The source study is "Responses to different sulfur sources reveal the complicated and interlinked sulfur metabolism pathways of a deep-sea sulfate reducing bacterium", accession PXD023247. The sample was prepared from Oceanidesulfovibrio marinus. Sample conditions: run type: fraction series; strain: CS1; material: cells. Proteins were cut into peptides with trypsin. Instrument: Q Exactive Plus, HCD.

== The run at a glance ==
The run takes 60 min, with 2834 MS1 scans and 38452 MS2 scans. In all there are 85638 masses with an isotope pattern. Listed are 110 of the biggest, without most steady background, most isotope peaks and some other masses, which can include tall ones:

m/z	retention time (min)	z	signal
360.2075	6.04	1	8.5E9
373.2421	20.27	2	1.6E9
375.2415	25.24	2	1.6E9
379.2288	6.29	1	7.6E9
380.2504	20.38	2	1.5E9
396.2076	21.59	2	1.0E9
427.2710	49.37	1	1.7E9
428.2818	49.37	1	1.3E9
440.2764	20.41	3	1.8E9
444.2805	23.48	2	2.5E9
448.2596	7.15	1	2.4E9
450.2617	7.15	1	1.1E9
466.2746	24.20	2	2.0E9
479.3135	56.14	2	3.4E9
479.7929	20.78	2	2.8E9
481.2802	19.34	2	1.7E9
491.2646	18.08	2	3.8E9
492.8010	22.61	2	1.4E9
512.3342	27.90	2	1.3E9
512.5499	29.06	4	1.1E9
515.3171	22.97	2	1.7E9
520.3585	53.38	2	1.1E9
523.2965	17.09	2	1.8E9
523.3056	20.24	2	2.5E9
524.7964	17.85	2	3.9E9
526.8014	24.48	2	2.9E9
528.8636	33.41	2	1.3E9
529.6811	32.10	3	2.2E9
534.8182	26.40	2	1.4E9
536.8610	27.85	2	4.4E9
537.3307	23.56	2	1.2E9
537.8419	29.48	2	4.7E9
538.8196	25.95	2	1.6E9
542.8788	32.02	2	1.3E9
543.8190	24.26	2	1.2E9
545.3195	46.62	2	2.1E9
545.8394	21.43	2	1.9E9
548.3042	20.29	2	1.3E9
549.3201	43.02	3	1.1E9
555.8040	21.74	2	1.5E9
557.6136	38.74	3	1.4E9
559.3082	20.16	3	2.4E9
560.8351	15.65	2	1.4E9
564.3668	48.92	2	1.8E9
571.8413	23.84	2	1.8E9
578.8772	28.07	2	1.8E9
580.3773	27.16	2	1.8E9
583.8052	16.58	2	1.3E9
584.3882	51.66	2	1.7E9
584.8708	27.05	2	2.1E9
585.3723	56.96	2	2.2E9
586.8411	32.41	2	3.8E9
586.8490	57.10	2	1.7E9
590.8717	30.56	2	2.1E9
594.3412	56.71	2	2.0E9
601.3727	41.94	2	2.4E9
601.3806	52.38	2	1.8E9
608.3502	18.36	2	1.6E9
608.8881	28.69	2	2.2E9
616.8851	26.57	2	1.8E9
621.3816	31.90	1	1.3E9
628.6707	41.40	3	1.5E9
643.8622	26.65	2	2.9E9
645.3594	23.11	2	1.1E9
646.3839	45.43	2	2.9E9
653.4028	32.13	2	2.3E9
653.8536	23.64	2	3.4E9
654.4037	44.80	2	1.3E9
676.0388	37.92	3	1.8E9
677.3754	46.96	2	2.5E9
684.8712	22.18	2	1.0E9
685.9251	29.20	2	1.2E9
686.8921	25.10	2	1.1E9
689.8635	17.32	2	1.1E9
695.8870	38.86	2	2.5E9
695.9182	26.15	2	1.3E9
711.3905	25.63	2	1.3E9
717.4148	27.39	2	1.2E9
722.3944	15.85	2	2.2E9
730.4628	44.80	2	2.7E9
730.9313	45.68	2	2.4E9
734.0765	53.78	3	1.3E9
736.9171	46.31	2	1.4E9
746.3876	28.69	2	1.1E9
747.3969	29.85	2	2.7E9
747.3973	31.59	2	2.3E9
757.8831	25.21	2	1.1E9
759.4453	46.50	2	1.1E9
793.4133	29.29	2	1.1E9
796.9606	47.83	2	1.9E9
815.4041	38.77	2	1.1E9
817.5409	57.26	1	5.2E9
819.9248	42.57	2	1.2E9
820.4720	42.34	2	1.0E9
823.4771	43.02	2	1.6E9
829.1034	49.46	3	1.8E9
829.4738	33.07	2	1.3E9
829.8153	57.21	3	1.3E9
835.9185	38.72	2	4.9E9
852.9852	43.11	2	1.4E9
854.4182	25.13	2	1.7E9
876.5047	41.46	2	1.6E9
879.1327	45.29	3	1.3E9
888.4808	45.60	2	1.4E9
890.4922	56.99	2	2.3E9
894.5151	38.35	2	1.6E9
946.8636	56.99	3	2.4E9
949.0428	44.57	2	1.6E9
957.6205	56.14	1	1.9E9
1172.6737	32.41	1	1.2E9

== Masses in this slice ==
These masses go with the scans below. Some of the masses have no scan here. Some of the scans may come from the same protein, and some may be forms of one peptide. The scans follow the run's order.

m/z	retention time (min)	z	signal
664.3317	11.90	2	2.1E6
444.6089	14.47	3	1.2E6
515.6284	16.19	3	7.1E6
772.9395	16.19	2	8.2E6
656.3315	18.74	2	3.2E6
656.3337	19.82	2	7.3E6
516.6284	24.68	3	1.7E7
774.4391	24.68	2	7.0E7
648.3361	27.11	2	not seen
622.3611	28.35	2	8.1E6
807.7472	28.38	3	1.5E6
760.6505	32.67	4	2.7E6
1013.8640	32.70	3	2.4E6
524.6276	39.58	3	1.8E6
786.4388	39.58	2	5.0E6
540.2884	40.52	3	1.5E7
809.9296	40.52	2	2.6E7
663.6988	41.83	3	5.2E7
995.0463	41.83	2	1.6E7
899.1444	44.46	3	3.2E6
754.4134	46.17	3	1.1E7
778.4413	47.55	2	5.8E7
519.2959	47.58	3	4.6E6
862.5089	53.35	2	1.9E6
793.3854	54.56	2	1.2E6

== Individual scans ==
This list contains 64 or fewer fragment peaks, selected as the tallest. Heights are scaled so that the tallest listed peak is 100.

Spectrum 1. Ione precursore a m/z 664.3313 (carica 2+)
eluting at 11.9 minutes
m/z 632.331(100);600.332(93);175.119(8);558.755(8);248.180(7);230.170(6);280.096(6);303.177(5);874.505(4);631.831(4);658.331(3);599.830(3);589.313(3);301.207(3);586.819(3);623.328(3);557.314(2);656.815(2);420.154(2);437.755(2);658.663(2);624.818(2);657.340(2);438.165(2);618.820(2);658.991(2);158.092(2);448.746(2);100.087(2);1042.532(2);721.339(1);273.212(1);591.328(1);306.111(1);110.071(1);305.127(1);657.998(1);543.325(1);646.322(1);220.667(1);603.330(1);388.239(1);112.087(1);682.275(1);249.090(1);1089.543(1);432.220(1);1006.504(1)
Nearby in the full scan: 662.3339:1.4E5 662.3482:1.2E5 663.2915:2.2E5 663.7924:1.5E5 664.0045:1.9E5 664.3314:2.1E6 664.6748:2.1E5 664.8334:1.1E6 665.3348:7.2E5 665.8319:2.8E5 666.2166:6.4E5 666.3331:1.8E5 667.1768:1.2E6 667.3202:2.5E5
Call: [TMT6plex]-ASGM[Oxidation]EITAM[Oxidation]R (0.90)
From: Leucine-binding protein domain-containing protein (DQK91_20595, A0A6P1ZBK3)
What each peak is: 112.09 (immonium R-NH3), 158.09 (y1-NH3+), 175.12 (y1+), 230.17 (tag ion), 273.21 (a1+), 301.21 (b1+), 305.13 (y2-NH3+), 388.24 (b2+), 543.33 (y5-CH4SO+), 589.31 (y5-H2O+), 632.33 (precursor-CH4SO++), 657.34 (b5-CH4SO+), 721.34 (b5+), 1006.50 (b8+), 1089.54 (b9-CH4SO+)

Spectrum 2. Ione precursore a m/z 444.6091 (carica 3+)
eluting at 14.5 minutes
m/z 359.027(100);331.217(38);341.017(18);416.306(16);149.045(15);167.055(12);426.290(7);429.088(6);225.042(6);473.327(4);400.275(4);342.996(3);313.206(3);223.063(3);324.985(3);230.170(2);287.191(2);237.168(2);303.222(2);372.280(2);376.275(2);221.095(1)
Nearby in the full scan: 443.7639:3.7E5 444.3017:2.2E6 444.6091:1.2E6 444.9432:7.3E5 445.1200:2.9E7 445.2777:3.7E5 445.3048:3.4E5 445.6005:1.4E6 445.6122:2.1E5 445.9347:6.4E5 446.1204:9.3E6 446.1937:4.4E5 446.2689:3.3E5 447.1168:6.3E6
Call: VK[TMT6plex]EAMAPK[TMT6plex] (0.25) / other (0.75)
From: Beta-casein (CSN2, P02666, Bos taurus), a common contaminant, if the peptide is right
What each peak is: 230.17 (tag ion), 237.17 (y2++), 376.28 (y1+), 473.33 (y2+)

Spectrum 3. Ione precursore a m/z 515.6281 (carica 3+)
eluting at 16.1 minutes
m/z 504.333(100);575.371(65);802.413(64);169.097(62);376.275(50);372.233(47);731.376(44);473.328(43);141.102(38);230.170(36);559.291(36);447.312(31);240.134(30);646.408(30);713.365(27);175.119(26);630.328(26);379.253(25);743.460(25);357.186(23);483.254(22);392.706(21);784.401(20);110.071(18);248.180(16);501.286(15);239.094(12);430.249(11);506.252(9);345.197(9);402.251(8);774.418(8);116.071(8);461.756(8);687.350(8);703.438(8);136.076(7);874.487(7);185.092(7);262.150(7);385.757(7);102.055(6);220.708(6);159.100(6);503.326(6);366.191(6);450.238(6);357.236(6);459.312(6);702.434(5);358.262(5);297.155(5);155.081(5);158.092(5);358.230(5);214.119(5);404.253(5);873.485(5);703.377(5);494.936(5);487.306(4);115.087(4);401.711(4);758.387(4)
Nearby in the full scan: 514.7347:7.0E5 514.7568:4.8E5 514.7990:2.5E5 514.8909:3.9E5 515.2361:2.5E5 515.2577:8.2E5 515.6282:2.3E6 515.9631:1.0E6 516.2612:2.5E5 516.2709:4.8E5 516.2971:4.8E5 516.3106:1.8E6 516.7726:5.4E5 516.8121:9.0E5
Call: [TMT6plex]-AEAETAPAAGAK[TMT6plex] (0.99)
From: Tetratricopeptide repeat protein (E8L03_04460, A0ABX6NC98)
What each peak is: 102.06 (immonium E), 141.10 (internal-AP-CO), 169.10 (internal-AP), 230.17 (tag ion), 240.13 (internal-APA), 297.16 (internal-PAAG), 358.26 (y1-H2O+), 372.23 (y6++), 376.28 (y1+), 402.25 (a2+), 430.25 (b2+), 447.31 (y2+), 487.31 (y3-NH3+), 501.29 (b3+), 504.33 (y3+), 575.37 (y4+), 630.33 (b4+), 646.41 (y5+), 703.38 (a5+), 713.37 (b5-H2O+), 731.38 (b5+), 743.46 (y6+), 774.42 (a6+), 784.40 (b6-H2O+), 802.41 (b6+)

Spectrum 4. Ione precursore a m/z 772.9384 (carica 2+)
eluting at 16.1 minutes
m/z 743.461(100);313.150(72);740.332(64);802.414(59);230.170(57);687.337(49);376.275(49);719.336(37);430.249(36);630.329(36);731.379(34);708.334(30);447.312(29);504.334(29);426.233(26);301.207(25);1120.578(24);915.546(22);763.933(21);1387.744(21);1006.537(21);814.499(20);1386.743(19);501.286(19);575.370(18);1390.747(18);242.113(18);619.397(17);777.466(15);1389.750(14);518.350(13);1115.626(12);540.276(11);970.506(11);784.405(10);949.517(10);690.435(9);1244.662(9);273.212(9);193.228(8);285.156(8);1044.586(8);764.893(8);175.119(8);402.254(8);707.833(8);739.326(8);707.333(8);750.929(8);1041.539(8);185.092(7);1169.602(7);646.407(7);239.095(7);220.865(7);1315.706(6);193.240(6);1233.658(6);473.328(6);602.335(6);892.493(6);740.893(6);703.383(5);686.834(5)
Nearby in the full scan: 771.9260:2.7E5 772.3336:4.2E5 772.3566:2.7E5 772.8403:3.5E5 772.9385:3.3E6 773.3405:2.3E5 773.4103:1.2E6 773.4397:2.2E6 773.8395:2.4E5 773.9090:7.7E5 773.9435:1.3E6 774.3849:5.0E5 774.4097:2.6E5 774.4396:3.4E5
Same neutral mass as scan 3, at another charge and at about the same time. Shared peaks include that scan's b5+, b6+, y1+, y2+, y3+, y4+, y5+ and y6+.
Call: [TMT6plex]-AEAETAPAAGAK[TMT6plex] (0.99)
From: Tetratricopeptide repeat protein (E8L03_04460, A0ABX6NC98)
What each peak is: 230.17 (tag ion), 273.21 (a1+), 301.21 (b1+), 376.28 (y1+), 402.25 (a2+), 430.25 (b2+), 447.31 (y2+), 501.29 (b3+), 504.33 (y3+), 575.37 (y4+), 602.34 (a4+), 630.33 (b4+), 646.41 (y5+), 703.38 (a5+), 731.38 (b5+), 743.46 (y6+), 763.93 (precursor-H2O++), 784.41 (b6-H2O+), 802.41 (b6+), 814.50 (y7+), 915.55 (y8+), 970.51 (b8+), 1041.54 (b9+), 1044.59 (y9+), 1115.63 (y10+), 1169.60 (b11+), 1244.66 (y11+)

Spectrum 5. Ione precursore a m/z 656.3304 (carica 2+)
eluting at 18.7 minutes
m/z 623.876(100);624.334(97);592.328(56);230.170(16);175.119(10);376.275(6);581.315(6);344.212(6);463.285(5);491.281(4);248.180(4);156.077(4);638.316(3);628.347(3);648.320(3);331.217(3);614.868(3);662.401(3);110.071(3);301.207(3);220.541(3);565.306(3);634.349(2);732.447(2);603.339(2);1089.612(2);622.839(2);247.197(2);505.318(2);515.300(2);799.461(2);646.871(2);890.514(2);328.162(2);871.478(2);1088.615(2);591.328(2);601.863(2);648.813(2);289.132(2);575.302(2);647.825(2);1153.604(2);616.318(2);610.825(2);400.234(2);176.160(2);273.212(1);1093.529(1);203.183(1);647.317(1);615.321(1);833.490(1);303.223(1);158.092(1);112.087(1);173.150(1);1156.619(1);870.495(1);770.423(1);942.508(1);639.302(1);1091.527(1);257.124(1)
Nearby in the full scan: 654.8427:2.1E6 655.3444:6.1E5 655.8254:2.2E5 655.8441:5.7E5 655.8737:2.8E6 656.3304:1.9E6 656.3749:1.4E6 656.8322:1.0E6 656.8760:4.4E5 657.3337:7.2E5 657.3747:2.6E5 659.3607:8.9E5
Call: [TMT6plex]-ASGM[Oxidation]EITAMR (0.90)
From: Leucine-binding protein domain-containing protein (DQK91_20595, A0A6P1ZBK3)
What each peak is: 112.09 (immonium R-NH3), 158.09 (y1-NH3+), 175.12 (y1+), 230.17 (tag ion), 273.21 (a1+), 289.13 (y2-NH3+), 301.21 (b1+), 591.33 (y5+), 624.33 (precursor-CH4SO++), 647.32 (precursor-H2O++), 647.83 (precursor-NH3++), 770.42 (b6-CH4SO+), 871.48 (b7-CH4SO+), 942.51 (b8-CH4SO+)

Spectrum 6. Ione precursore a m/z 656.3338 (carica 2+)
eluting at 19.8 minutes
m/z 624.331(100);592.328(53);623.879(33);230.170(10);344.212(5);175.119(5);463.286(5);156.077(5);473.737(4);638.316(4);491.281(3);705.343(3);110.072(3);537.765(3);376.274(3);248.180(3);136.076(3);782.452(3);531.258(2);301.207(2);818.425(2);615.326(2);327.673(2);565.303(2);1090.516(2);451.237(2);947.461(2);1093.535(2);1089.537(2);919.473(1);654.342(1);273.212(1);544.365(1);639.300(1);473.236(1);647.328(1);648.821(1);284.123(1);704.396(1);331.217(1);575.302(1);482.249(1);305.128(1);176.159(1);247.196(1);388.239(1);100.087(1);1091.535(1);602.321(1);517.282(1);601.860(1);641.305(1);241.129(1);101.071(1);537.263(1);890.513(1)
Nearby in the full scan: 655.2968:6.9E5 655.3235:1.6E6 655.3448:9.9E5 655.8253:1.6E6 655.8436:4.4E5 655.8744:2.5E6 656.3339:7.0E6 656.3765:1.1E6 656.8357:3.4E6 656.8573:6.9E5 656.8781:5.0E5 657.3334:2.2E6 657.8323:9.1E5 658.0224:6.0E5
Compared with scan 1, this peptide measures about 16.00 Da lighter. The peaks in common include scan 1's b1+, b2+ and y1+. Moved by the same mass: scan 1's b5+ to 705.34.
Call: [TMT6plex]-ASGMEITAM[Oxidation]R (0.90)
From: Leucine-binding protein domain-containing protein (DQK91_20595, A0A6P1ZBK3)
What each peak is: 175.12 (y1+), 230.17 (tag ion), 273.21 (a1+), 301.21 (b1+), 305.13 (y2-NH3+), 388.24 (b2+), 624.33 (precursor-CH4SO++), 647.33 (precursor-H2O++), 705.34 (b5+), 818.43 (b6+), 919.47 (b7+), 947.46 (y9-CH4SO+)

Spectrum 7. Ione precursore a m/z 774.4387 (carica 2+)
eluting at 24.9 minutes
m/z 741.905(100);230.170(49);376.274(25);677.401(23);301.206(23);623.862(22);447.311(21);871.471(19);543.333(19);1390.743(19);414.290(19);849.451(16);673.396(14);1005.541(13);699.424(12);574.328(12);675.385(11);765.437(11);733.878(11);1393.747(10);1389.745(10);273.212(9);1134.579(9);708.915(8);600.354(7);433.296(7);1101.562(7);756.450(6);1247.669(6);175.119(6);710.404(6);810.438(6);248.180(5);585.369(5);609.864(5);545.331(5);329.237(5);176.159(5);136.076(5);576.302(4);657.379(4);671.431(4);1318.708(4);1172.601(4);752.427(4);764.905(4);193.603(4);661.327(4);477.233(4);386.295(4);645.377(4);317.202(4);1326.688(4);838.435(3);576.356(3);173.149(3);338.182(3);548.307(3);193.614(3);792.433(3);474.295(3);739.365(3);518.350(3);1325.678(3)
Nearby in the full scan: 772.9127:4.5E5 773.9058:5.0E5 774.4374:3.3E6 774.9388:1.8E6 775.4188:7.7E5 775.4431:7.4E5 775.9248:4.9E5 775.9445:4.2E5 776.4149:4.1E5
Call: [TMT6plex]-AIEGVGDTEAK[TMT6plex] (0.99)
From: Leucine-binding protein domain-containing protein (DQK91_20595, A0A6P1ZBK3)
What each peak is: 230.17 (tag ion), 273.21 (a1+), 301.21 (b1+), 376.27 (y1+), 386.30 (a2+), 414.29 (b2+), 447.31 (y2+), 543.33 (b3+), 576.36 (y3+), 600.35 (b4+), 671.43 (a5+), 677.40 (y4+), 699.42 (b5+), 756.45 (b6+), 765.44 (precursor-H2O++), 792.43 (y5+), 849.45 (y6+), 871.47 (b7+), 1005.54 (y8+), 1101.56 (b9+), 1134.58 (y9+), 1172.60 (b10+), 1247.67 (y10+)

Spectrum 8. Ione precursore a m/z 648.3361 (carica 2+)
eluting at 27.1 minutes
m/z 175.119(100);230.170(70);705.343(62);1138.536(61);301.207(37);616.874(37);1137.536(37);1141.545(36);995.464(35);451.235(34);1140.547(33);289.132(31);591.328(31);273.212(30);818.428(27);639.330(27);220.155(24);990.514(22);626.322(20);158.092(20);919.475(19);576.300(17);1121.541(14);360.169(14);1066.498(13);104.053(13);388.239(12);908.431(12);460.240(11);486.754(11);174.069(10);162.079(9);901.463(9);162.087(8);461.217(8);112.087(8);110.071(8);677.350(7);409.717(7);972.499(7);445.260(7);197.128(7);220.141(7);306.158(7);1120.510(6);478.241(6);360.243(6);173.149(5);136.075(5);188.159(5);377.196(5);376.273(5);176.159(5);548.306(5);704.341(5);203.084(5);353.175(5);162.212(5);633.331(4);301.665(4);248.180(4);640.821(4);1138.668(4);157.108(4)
Compared with scan 5, this peptide measures about 15.99 Da lighter. The peaks in common include that scan's b1+, y1+ and y5+.
Call: [TMT6plex]-ASGMEITAMR (0.99)
From: Leucine-binding protein domain-containing protein (DQK91_20595, A0A6P1ZBK3)
What each peak is: 104.05 (immonium M), 112.09 (immonium R-NH3), 157.11 (y1-H2O+), 158.09 (y1-NH3+), 175.12 (y1+), 203.08 (internal-AM), 230.17 (tag ion), 273.21 (a1+), 289.13 (y2-NH3+), 301.21 (b1+), 306.16 (y2+), 360.17 (y3-NH3+), 360.24 (a2+), 377.20 (y3+), 388.24 (b2+), 445.26 (b3+), 461.22 (y4-NH3+), 478.24 (y4+), 548.31 (a4+), 576.30 (b4+), 591.33 (y5+), 639.33 (precursor-H2O++), 677.35 (a5+), 705.34 (b5+), 818.43 (b6+), 901.46 (b7-H2O+), 908.43 (y8+), 919.48 (b7+), 972.50 (b8-H2O+), 990.51 (b8+), 995.46 (y9+)

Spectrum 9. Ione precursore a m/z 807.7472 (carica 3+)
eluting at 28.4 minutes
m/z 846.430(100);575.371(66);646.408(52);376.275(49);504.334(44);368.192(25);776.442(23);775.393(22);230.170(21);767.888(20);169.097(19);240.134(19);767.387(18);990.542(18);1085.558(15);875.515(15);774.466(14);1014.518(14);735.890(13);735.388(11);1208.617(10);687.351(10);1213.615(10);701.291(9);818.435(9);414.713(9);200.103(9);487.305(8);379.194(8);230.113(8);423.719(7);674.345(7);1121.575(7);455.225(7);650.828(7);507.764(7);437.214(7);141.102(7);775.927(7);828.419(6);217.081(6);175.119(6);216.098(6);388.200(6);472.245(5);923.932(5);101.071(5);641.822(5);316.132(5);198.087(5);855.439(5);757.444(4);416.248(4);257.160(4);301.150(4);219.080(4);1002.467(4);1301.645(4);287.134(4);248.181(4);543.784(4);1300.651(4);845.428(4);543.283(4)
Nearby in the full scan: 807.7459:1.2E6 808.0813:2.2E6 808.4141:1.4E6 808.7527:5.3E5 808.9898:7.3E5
Call: [TMT6plex]-WSGNTAPAAQSMDTQAAQK[TMT6plex] (0.99)
From: Leucine-binding protein domain-containing protein (DQK91_20595, A0A6P1ZBK3)
What each peak is: 101.07 (immonium Q), 141.10 (internal-AP-CO), 169.10 (internal-AP), 198.09 (internal-NT-H2O), 200.10 (internal-AQ), 216.10 (internal-NT), 217.08 (internal-DT), 219.08 (internal-SM), 230.11 (internal-TQ), 230.17 (tag ion), 240.13 (internal-APA), 287.13 (internal-NTA), 301.15 (internal-TQA), 368.19 (internal-PAAQ), 376.28 (y1+), 416.25 (b1+), 455.23 (internal-PAAQS), 487.31 (y2-NH3+), 504.33 (y2+), 575.37 (y3+), 646.41 (y4+), 674.35 (b4+), 757.44 (y5-NH3+), 774.47 (y5+), 775.39 (b5+), 818.44 (a6+), 828.42 (b6-H2O+), 846.43 (b6+), 875.52 (y6+), 990.54 (y7+), 1014.52 (b8+), 1085.56 (b9+), 1121.58 (y8+), 1208.62 (y9+), 1213.62 (b10+), 1300.65 (b11+), 1301.65 (b11+ isotope)

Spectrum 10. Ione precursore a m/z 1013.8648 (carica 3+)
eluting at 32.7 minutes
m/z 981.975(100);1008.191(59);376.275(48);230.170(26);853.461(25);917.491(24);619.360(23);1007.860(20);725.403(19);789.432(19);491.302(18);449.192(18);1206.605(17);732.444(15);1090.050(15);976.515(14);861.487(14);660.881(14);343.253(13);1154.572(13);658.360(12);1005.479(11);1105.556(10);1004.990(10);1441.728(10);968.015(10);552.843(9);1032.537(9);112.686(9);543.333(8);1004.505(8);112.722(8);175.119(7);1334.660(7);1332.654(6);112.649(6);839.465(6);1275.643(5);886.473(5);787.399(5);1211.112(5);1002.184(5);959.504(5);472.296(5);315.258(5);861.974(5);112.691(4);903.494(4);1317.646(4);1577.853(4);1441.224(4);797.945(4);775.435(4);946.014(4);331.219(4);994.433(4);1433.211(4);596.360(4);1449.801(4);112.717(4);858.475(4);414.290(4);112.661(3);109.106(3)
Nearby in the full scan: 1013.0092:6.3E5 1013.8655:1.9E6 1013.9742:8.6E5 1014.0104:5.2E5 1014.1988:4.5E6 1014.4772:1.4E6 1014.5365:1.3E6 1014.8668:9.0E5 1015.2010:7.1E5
Call: [TMT6plex]-IEK[TMT6plex]FQSEEQQQTEDELQDK[TMT6plex] (0.99)
From: Beta-casein (CSN2, P02666, Bos taurus), a common contaminant
What each peak is: 230.17 (tag ion), 315.26 (a1+), 343.25 (b1+), 376.28 (y1+), 472.30 (b2+), 491.30 (y2+), 552.84 (b5++), 596.36 (b6++), 619.36 (y3+), 660.88 (b7++), 725.40 (b8++), 732.44 (y4+), 789.43 (b9++), 853.46 (b10++), 861.49 (y5+), 917.49 (b11++), 968.02 (b12++), 976.52 (y6+), 1007.86 (precursor-H2O+++), 1008.19 (precursor-NH3+++), 1032.54 (b13++), 1090.05 (b14++), 1105.56 (y7+), 1154.57 (b15++), 1206.61 (y8+), 1211.11 (b16++), 1275.64 (y17-H2O++), 1317.65 (y9-NH3+), 1332.65 (b18++), 1334.66 (y9+), 1449.80 (b8+), 1577.85 (b9+)
Probable co-eluting peptide: [TMT6plex]-LAEDEVM[Oxidation]GPYLDNC[Carbamidomethyl]R/2 at m/z 1013.98, with 175.12 (y1+), 414.29 (b2+), 449.19 (y3+), 543.33 (b3+), 658.36 (b4+), 787.40 (b5+), 886.47 (b6+), 994.43 (y8+)

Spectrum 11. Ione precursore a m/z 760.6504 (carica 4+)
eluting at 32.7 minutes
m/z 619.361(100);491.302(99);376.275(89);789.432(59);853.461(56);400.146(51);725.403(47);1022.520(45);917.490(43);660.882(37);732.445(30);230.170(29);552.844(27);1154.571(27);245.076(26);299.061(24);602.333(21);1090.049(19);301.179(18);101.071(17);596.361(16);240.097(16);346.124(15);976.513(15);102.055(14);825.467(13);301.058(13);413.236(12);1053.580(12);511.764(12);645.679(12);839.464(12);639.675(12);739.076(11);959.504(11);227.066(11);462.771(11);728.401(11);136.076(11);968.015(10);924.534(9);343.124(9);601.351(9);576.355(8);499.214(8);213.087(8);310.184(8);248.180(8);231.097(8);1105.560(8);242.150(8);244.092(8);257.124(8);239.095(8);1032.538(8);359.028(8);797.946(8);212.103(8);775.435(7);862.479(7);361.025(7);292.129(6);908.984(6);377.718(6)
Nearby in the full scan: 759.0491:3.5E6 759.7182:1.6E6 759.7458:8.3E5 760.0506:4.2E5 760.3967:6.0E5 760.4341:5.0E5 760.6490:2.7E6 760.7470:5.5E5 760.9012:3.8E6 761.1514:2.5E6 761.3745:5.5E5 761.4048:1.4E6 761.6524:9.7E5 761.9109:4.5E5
Same neutral mass as scan 10, at another charge and at about the same time. Recurring here: that scan's b14++, b15++, y1+, y2+, y3+, y4+, y6+ and y7+.
Call: [TMT6plex]-IEK[TMT6plex]FQSEEQQQTEDELQDK[TMT6plex] (0.99)
From: Beta-casein (CSN2, P02666, Bos taurus), a common contaminant
What each peak is: 101.07 (immonium Q), 102.06 (immonium E), 213.09 (internal-TE-H2O), 227.07 (internal-ED-H2O), 230.17 (tag ion), 231.10 (internal-TE), 242.15 (internal-LQ), 244.09 (internal-QD), 245.08 (internal-ED), 257.12 (internal-QQ), 301.18 (y3-H2O++), 310.18 (y3++), 346.12 (internal-SEE), 376.28 (y1+), 491.30 (y2+), 552.84 (b5++), 596.36 (b6++), 601.35 (y3-H2O+), 602.33 (y3-NH3+), 619.36 (y3+), 660.88 (b7++), 725.40 (b8++), 732.45 (y4+), 789.43 (b9++), 853.46 (b10++), 908.98 (b11-NH3++), 917.49 (b11++), 968.02 (b12++), 976.51 (y6+), 1032.54 (b13++), 1090.05 (b14++), 1105.56 (y7+), 1154.57 (b15++)

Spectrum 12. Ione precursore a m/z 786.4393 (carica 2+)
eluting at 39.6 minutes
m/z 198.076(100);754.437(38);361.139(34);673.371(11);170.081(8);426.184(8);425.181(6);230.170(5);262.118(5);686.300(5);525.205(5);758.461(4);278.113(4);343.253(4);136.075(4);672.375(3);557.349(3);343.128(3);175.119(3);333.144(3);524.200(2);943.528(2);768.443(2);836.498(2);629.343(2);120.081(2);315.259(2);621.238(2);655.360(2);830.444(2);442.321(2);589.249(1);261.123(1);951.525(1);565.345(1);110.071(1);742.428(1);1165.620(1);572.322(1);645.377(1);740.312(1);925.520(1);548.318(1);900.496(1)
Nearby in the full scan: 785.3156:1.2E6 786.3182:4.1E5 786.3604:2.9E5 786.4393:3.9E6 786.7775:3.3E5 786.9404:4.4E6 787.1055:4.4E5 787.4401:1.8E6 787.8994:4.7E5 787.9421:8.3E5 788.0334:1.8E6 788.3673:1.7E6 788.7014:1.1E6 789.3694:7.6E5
Call: [TMT6plex]-IVDDASLPPLM[Oxidation]R (0.90)
From: Leucine-binding protein domain-containing protein (DQK91_20595, A0A6P1ZBK3)
What each peak is: 175.12 (y1+), 230.17 (tag ion), 315.26 (a1+), 343.25 (b1+), 442.32 (b2+), 557.35 (b3+), 565.35 (y5-CH4SO+), 629.34 (y5+), 672.38 (b4+), 742.43 (y6+), 754.44 (precursor-CH4SO++), 830.44 (b6+), 836.50 (y8-CH4SO+), 900.50 (y8+), 925.52 (b7-H2O+), 943.53 (b7+), 951.53 (y9-CH4SO+), 1165.62 (y11-CH4SO+)

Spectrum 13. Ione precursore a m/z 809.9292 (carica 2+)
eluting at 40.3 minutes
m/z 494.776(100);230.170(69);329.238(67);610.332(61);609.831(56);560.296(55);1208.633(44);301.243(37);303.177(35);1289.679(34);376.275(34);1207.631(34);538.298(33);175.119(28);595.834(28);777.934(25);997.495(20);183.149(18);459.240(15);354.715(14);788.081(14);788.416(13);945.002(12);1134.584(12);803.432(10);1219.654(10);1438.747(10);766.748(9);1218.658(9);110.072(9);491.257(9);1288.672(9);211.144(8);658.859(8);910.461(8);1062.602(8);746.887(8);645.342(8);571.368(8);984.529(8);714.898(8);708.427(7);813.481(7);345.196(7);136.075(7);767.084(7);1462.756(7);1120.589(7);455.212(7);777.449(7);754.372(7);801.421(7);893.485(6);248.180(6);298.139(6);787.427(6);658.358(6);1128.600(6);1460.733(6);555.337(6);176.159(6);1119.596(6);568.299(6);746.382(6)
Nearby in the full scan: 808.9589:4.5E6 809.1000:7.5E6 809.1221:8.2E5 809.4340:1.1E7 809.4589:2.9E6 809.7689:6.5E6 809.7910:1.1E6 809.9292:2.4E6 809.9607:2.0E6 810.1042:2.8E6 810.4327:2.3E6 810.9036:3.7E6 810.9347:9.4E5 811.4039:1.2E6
Call: [TMT6plex]-DELEGLIESTQR (0.90)
From: Tetratricopeptide repeat protein (E8L03_04460, A0ABX6NC98)
What each peak is: 175.12 (y1+), 230.17 (tag ion), 303.18 (y2+), 345.20 (b1+), 491.26 (y4+), 801.42 (precursor-NH3++), 1128.60 (b8+)
Probable co-eluting peptide: [TMT6plex]-NDK[TMT6plex]GDMVPLSGVTDLSYR/3 at m/z 809.10, with 459.24 (b2+), 538.30 (y4+), 754.37 (y6+), 910.46 (y8+), 997.50 (y9+), 1207.63 (y11+), 1218.66 (b7+)

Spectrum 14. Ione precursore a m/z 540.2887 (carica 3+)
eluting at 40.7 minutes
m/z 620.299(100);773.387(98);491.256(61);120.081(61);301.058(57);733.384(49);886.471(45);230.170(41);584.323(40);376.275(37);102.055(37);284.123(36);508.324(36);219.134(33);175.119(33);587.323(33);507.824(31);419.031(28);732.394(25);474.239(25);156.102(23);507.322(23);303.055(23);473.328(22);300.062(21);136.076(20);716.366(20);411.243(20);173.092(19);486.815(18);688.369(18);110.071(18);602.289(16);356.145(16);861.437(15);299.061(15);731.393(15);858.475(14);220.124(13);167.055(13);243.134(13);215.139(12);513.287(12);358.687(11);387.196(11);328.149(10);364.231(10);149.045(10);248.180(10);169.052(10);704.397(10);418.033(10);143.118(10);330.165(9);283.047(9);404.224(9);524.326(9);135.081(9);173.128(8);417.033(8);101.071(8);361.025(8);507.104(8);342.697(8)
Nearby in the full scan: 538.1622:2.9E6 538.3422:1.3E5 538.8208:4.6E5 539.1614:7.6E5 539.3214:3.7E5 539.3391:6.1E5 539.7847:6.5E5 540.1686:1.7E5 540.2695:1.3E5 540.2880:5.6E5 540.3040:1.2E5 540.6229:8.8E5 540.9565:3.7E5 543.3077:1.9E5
Call: [TMT6plex]-DELEGLIESTQR (0.99)
From: Tetratricopeptide repeat protein (E8L03_04460, A0ABX6NC98)
What each peak is: 101.07 (immonium Q), 102.06 (immonium E), 175.12 (y1+), 230.17 (tag ion), 330.17 (internal-IES), 387.20 (y3-NH3+), 404.22 (y3+), 474.24 (b2+), 491.26 (y4+), 587.32 (b3+), 602.29 (y5-H2O+), 620.30 (y5+), 688.37 (a4+), 716.37 (b4+), 733.38 (y6+), 773.39 (b5+), 858.48 (a6+), 886.47 (b6+)

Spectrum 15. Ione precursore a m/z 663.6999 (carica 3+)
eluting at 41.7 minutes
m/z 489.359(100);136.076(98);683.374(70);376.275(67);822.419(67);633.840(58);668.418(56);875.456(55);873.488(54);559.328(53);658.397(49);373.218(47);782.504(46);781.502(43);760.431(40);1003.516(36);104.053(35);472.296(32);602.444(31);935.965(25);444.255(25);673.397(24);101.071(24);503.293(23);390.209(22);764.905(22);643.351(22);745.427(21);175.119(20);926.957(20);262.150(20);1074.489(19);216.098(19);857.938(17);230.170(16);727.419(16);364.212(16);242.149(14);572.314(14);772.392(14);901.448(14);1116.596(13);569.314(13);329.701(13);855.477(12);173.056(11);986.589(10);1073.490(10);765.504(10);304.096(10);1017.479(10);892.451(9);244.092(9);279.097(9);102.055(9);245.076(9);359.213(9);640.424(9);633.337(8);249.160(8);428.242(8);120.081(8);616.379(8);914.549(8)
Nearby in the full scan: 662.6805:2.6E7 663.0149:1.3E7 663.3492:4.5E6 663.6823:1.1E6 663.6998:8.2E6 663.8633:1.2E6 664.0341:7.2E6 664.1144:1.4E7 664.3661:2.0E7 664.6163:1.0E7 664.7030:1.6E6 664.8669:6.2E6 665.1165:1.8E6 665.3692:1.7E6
Call: [TMT6plex]-LSEVSQLQDSGLLQSR (0.99)
From: Leucine-binding protein domain-containing protein (DQK91_20595, A0A6P1ZBK3)
What each peak is: 101.07 (immonium Q), 102.06 (immonium E), 175.12 (y1+), 230.17 (tag ion), 262.15 (y2+), 390.21 (y3+), 503.29 (y4+), 559.33 (b3+), 616.38 (y5+), 658.40 (b4+), 673.40 (y6+), 727.42 (b5-H2O+), 745.43 (b5+), 760.43 (y7+), 855.48 (b6-H2O+), 873.49 (b6+), 875.46 (y8+), 1003.52 (y9+), 1116.60 (y10+)
Probable co-eluting peptide: [TMT6plex]-ELPVLMGDEEAQAPTR/3 at m/z 662.35, with 373.22 (y3+), 444.26 (y4+), 472.30 (b2+), 572.31 (y5+), 643.35 (y6+), 668.42 (b4+), 772.39 (y7+), 781.50 (b5+), 1073.49 (y10+)

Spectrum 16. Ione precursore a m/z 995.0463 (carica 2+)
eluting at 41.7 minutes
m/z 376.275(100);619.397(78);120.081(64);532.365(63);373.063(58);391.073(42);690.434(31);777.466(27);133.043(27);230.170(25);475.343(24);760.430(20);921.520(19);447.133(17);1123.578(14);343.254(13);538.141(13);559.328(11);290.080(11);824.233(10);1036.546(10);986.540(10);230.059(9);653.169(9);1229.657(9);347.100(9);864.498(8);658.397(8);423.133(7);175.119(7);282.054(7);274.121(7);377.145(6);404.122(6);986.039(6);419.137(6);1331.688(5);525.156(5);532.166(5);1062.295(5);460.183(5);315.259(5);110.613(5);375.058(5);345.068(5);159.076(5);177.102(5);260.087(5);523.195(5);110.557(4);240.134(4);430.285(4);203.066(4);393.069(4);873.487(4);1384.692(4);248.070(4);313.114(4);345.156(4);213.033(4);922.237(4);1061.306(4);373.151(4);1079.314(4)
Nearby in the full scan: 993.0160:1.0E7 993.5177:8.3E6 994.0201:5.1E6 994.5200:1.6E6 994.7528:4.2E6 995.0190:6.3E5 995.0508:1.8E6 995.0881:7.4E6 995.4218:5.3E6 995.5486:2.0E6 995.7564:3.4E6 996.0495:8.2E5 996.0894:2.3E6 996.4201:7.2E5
The same neutral mass as scan 15, in a different charge state and at about the same time. Shared peaks include scan 15's b3+, b4+, b6+, y1+ and y7+.
Call: [TMT6plex]-LSEVSQLQDSGLLQSR (0.90)
From: Leucine-binding protein domain-containing protein (DQK91_20595, A0A6P1ZBK3)
What each peak is: 175.12 (y1+), 230.17 (tag ion), 315.26 (a1+), 343.25 (b1+), 430.29 (b2+), 559.33 (b3+), 658.40 (b4+), 760.43 (y7+), 873.49 (b6+), 986.04 (precursor-H2O++), 986.54 (precursor-H2O++ isotope), 1229.66 (b9+), 1331.69 (y12+)

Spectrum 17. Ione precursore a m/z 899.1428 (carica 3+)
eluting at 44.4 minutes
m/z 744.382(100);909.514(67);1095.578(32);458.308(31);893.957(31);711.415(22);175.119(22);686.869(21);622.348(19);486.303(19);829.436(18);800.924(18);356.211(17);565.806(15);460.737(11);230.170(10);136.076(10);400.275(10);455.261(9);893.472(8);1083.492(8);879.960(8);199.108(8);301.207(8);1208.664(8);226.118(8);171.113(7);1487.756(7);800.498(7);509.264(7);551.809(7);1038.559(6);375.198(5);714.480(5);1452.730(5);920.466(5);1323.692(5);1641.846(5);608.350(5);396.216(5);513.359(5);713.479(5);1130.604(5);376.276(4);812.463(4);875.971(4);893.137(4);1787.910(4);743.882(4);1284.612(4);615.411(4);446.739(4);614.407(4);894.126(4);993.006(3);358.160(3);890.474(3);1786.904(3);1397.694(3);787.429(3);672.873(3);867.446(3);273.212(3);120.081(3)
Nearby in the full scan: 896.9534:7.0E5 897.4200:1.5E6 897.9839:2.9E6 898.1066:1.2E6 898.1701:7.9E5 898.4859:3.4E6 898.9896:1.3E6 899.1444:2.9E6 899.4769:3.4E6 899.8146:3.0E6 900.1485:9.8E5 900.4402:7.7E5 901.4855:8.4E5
Call: [TMT6plex]-ERFEEPLLEDIGEPTPQPLTR (0.99)
From: Tetratricopeptide repeat protein (E8L03_20545, A0ABX6NLP9)
What each peak is: 120.08 (immonium F), 171.11 (internal-IG), 175.12 (y1+), 199.11 (internal-PT), 226.12 (internal-PQ), 230.17 (tag ion), 356.21 (y6++), 358.16 (internal-LED), 396.22 (b4++), 455.26 (y8++), 460.74 (b5++), 486.30 (y4+), 509.26 (b6++), 565.81 (b7++), 622.35 (b8++), 686.87 (b9++), 711.42 (y6+), 744.38 (b10++), 800.92 (b11++), 812.46 (y7+), 829.44 (b12++), 879.96 (y16-NH3++), 893.14 (precursor-H2O+++), 893.47 (precursor-NH3+++), 893.96 (b13++), 909.51 (y8+), 920.47 (b5+), 993.01 (b15++), 1038.56 (y9+), 1095.58 (y10+), 1130.60 (b7+), 1208.66 (y11+), 1323.69 (y12+), 1452.73 (y13+), 1487.76 (b10+), 1786.90 (b13+), 1787.91 (b13+ isotope)

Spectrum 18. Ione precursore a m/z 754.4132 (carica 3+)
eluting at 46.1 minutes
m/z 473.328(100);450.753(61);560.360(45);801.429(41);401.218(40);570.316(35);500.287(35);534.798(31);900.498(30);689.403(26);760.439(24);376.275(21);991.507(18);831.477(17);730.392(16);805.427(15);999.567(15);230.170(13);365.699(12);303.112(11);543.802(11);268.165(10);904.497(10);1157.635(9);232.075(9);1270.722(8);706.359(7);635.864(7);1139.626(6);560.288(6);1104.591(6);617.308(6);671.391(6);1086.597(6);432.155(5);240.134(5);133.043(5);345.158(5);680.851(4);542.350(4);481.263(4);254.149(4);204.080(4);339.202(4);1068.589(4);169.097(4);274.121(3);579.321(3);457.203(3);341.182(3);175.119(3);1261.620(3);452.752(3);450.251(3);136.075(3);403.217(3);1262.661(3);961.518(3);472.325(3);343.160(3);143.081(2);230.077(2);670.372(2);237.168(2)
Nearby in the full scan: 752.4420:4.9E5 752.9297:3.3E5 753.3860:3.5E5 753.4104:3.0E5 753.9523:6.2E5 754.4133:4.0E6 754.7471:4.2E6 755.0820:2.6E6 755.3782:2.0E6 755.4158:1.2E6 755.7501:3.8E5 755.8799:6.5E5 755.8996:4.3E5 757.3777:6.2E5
Call: [TMT6plex]-SGADGIAVVSAIC[Carbamidomethyl]AAESPK[TMT6plex] (0.99)
From: Thiamine-phosphate synthase (thiE, A0ABX6NDD4)
What each peak is: 133.04 (immonium C(cam)), 143.08 (internal-AA), 204.08 (internal-C[Carbamidomethyl]A-CO), 230.17 (tag ion), 232.08 (internal-C[Carbamidomethyl]A), 237.17 (y2++), 274.12 (internal-IC[Carbamidomethyl]), 303.11 (internal-C[Carbamidomethyl]AA), 345.16 (internal-AIC[Carbamidomethyl]), 376.28 (y1+), 432.16 (internal-C[Carbamidomethyl]AAE), 473.33 (y2+), 542.35 (y3-H2O+), 560.29 (b4+), 560.36 (y3+), 617.31 (b5+), 671.39 (y4-H2O+), 689.40 (y4+), 730.39 (b6+), 760.44 (y5+), 801.43 (b7+), 831.48 (y6+), 900.50 (b8+), 991.51 (y7+), 999.57 (b9+), 1068.59 (b10-H2O+), 1086.60 (b10+), 1104.59 (y8+), 1139.63 (b11-H2O+), 1157.64 (b11+), 1262.66 (y10+), 1270.72 (b12+)

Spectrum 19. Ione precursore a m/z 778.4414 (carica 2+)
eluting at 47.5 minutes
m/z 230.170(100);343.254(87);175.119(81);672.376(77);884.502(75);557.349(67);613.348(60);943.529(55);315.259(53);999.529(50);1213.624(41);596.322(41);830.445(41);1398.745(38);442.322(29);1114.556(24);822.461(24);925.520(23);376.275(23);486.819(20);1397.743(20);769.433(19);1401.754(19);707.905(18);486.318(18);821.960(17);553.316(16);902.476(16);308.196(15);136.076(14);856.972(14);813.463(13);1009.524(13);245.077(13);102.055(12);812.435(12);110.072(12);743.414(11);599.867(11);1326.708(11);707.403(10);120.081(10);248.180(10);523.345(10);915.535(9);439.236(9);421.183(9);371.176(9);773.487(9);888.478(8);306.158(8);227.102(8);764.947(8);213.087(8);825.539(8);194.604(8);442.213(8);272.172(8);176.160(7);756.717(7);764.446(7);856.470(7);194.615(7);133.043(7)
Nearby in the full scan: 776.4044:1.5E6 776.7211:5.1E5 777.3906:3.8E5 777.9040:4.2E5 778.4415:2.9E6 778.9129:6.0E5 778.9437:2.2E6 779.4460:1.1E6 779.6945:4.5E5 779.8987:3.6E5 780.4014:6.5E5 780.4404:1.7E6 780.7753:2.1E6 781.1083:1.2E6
Against scan 12, this peptide measures about 16.00 Da lighter. Shared peaks include scan 12's b1+, b2+, b3+, b4+, b6+, b7+ and y1+. Moved by the same mass: scan 12's y5+ to 613.35, y8+ to 884.50.
Call: [TMT6plex]-IVDDASLPPLMR (0.99)
From: Leucine-binding protein domain-containing protein (DQK91_20595, A0A6P1ZBK3)
What each peak is: 175.12 (y1+), 230.17 (tag ion), 306.16 (y2+), 308.20 (internal-LPP), 315.26 (a1+), 343.25 (b1+), 439.24 (internal-PPLM), 442.32 (b2+), 557.35 (b3+), 596.32 (y5-NH3+), 613.35 (y5+), 672.38 (b4+), 743.41 (b5+), 769.43 (precursor-H2O++), 812.44 (b6-H2O+), 813.46 (y7+), 830.45 (b6+), 884.50 (y8+), 915.54 (a7+), 925.52 (b7-H2O+), 943.53 (b7+), 999.53 (y9+), 1114.56 (y10+), 1213.62 (y11+)

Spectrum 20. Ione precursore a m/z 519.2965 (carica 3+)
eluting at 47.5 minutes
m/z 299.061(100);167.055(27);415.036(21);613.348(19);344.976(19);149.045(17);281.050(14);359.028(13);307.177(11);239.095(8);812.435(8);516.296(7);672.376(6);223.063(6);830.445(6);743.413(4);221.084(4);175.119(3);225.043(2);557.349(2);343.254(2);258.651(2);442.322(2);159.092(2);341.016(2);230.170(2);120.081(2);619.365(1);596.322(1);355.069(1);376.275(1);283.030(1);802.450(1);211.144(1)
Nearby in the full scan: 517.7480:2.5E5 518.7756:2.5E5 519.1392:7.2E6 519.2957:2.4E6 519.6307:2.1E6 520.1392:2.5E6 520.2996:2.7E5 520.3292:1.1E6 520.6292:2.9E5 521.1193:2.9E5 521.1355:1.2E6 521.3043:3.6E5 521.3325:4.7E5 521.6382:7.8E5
The same neutral mass as scan 19, in a different charge state and at about the same time. The peaks in common include that scan's b1+, b2+, b3+, b4+, b5+, b6+, y1+ and y5+.
Call: [TMT6plex]-IVDDASLPPLMR (0.99)
From: Leucine-binding protein domain-containing protein (DQK91_20595, A0A6P1ZBK3)
What each peak is: 175.12 (y1+), 230.17 (tag ion), 258.65 (y4++), 307.18 (y5++), 343.25 (b1+), 442.32 (b2+), 516.30 (y4+), 557.35 (b3+), 596.32 (y5-NH3+), 613.35 (y5+), 672.38 (b4+), 743.41 (b5+), 802.45 (a6+), 812.44 (b6-H2O+), 830.45 (b6+)

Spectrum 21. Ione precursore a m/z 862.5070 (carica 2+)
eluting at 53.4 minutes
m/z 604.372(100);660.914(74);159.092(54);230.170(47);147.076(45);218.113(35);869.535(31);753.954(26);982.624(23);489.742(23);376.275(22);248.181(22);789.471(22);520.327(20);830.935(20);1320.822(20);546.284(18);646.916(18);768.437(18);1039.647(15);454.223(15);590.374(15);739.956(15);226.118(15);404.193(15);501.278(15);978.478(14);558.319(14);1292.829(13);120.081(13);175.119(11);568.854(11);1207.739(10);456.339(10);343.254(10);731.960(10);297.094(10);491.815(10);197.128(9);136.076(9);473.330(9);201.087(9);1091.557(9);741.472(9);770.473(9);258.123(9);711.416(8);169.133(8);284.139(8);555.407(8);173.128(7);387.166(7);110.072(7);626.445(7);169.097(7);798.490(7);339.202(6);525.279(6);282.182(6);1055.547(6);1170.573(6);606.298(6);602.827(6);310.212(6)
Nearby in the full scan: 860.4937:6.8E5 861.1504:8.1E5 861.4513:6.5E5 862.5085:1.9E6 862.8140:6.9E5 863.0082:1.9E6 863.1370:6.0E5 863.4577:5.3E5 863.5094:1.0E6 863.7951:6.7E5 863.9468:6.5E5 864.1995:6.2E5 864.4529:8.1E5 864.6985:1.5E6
Call: [TMT6plex]-RGDVLVLGPALWAQ (0.99)
From: Leucine-binding protein domain-containing protein (DQK91_20595, A0A6P1ZBK3)
What each peak is: 147.08 (y1+), 159.09 (immonium W), 169.10 (internal-PA), 201.09 (y2-NH3+), 218.11 (y2+), 226.12 (internal-GPA), 230.17 (tag ion), 258.12 (internal-WA), 282.18 (internal-PAL), 339.20 (internal-LGPA), 387.17 (y3-NH3+), 404.19 (y3+), 491.82 (b7++), 520.33 (b8++), 558.32 (b3+), 568.85 (b9++), 604.37 (b10++), 660.91 (b11++), 753.95 (b12++), 770.47 (b5+), 789.47 (b13++), 869.54 (b6+), 982.62 (b7+), 1039.65 (b8+), 1207.74 (b10+), 1292.83 (a11+), 1320.82 (b11+)

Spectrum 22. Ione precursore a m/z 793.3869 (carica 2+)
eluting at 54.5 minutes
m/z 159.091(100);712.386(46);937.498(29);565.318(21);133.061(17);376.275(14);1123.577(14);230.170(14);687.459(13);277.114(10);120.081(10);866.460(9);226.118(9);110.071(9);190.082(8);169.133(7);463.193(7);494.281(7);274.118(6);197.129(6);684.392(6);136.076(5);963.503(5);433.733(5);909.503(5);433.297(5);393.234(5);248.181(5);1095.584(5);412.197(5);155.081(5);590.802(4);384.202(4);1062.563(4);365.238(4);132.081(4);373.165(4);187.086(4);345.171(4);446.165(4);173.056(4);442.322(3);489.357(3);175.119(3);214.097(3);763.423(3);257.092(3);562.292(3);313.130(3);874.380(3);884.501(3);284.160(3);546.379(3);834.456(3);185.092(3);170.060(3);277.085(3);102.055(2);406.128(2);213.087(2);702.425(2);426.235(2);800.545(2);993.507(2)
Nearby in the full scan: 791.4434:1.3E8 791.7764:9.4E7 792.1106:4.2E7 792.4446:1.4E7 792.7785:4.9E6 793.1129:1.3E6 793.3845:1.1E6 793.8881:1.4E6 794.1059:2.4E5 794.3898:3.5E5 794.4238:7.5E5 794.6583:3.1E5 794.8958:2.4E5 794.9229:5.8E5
Call: [TMT6plex]-YTAFPGAWWSGN (0.99)
From: Leucine-binding protein domain-containing protein (DQK91_20595, A0A6P1ZBK3)
What each peak is: 120.08 (immonium F), 133.06 (y1+), 136.08 (immonium Y), 155.08 (internal-PG), 159.09 (immonium W), 173.06 (y2-NH3+), 190.08 (y2+), 226.12 (internal-PGA), 230.17 (tag ion), 274.12 (internal-WS), 277.11 (y3+), 345.17 (internal-WW-CO), 365.24 (a1+), 373.17 (internal-WW), 393.23 (b1+), 412.20 (internal-PGAW), 446.17 (y4-NH3+), 463.19 (y4+), 494.28 (b2+), 565.32 (b3+), 684.39 (a4+), 712.39 (b4+), 866.46 (b6+), 874.38 (y8+), 909.50 (a7+), 937.50 (b7+), 1095.58 (a8+), 1123.58 (b8+)

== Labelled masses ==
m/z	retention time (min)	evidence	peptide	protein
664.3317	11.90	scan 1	[TMT6plex]-ASGM[Oxidation]EITAM[Oxidation]R	Leucine-binding protein domain-containing protein (A0A6P1ZBK3)
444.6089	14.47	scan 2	VK[TMT6plex]EAMAPK[TMT6plex] (only a guess)	CSN2 of Bos taurus, a contaminant, if the peptide is right
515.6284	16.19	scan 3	[TMT6plex]-AEAETAPAAGAK[TMT6plex]	Tetratricopeptide repeat protein (A0ABX6NC98)
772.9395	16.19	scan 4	[TMT6plex]-AEAETAPAAGAK[TMT6plex]	Tetratricopeptide repeat protein (A0ABX6NC98)
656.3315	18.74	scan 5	[TMT6plex]-ASGM[Oxidation]EITAMR	Leucine-binding protein domain-containing protein (A0A6P1ZBK3)
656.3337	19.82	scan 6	[TMT6plex]-ASGMEITAM[Oxidation]R	Leucine-binding protein domain-containing protein (A0A6P1ZBK3)
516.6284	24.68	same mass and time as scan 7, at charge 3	[TMT6plex]-AIEGVGDTEAK[TMT6plex]	Leucine-binding protein domain-containing protein (A0A6P1ZBK3)
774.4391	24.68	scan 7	[TMT6plex]-AIEGVGDTEAK[TMT6plex]	Leucine-binding protein domain-containing protein (A0A6P1ZBK3)
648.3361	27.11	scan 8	[TMT6plex]-ASGMEITAMR	Leucine-binding protein domain-containing protein (A0A6P1ZBK3)
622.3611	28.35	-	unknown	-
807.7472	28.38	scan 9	[TMT6plex]-WSGNTAPAAQSMDTQAAQK[TMT6plex]	Leucine-binding protein domain-containing protein (A0A6P1ZBK3)
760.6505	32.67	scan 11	[TMT6plex]-IEK[TMT6plex]FQSEEQQQTEDELQDK[TMT6plex]	CSN2 of Bos taurus, a contaminant
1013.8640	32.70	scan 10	[TMT6plex]-IEK[TMT6plex]FQSEEQQQTEDELQDK[TMT6plex]	CSN2 of Bos taurus, a contaminant
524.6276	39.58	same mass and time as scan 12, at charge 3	[TMT6plex]-IVDDASLPPLM[Oxidation]R	Leucine-binding protein domain-containing protein (A0A6P1ZBK3)
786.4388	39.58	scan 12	[TMT6plex]-IVDDASLPPLM[Oxidation]R	Leucine-binding protein domain-containing protein (A0A6P1ZBK3)
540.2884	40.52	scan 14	[TMT6plex]-DELEGLIESTQR	Tetratricopeptide repeat protein (A0ABX6NC98)
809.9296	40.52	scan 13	[TMT6plex]-DELEGLIESTQR	Tetratricopeptide repeat protein (A0ABX6NC98)
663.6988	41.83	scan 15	[TMT6plex]-LSEVSQLQDSGLLQSR	Leucine-binding protein domain-containing protein (A0A6P1ZBK3)
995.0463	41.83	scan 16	[TMT6plex]-LSEVSQLQDSGLLQSR	Leucine-binding protein domain-containing protein (A0A6P1ZBK3)
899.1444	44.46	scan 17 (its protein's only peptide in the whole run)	[TMT6plex]-ERFEEPLLEDIGEPTPQPLTR	Tetratricopeptide repeat protein (A0ABX6NLP9) (rests on one peptide)
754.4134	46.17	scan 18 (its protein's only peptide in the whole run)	[TMT6plex]-SGADGIAVVSAIC[Carbamidomethyl]AAESPK[TMT6plex]	thiE (rests on one peptide)
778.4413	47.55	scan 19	[TMT6plex]-IVDDASLPPLMR	Leucine-binding protein domain-containing protein (A0A6P1ZBK3)
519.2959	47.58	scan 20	[TMT6plex]-IVDDASLPPLMR	Leucine-binding protein domain-containing protein (A0A6P1ZBK3)
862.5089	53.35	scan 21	[TMT6plex]-RGDVLVLGPALWAQ	Leucine-binding protein domain-containing protein (A0A6P1ZBK3)
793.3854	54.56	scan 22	[TMT6plex]-YTAFPGAWWSGN	Leucine-binding protein domain-containing protein (A0A6P1ZBK3)

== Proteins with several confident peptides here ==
- Scans 1, 5, 6, 7, 8, 9, 12, 15, 16, 19, 20, 21 and 22: 7 peptides of Leucine-binding protein domain-containing protein (DQK91_20595, A0A6P1ZBK3). These scans cover residues 128-138, 145-156, 353-368, 436-445, 492-505 and 520-546 of its 650 residues.
- Scans 3, 4, 13 and 14: 2 peptides of Tetratricopeptide repeat protein (E8L03_04460, A0ABX6NC98). These scans cover residues 163-174 and 257-268 of its 313 residues.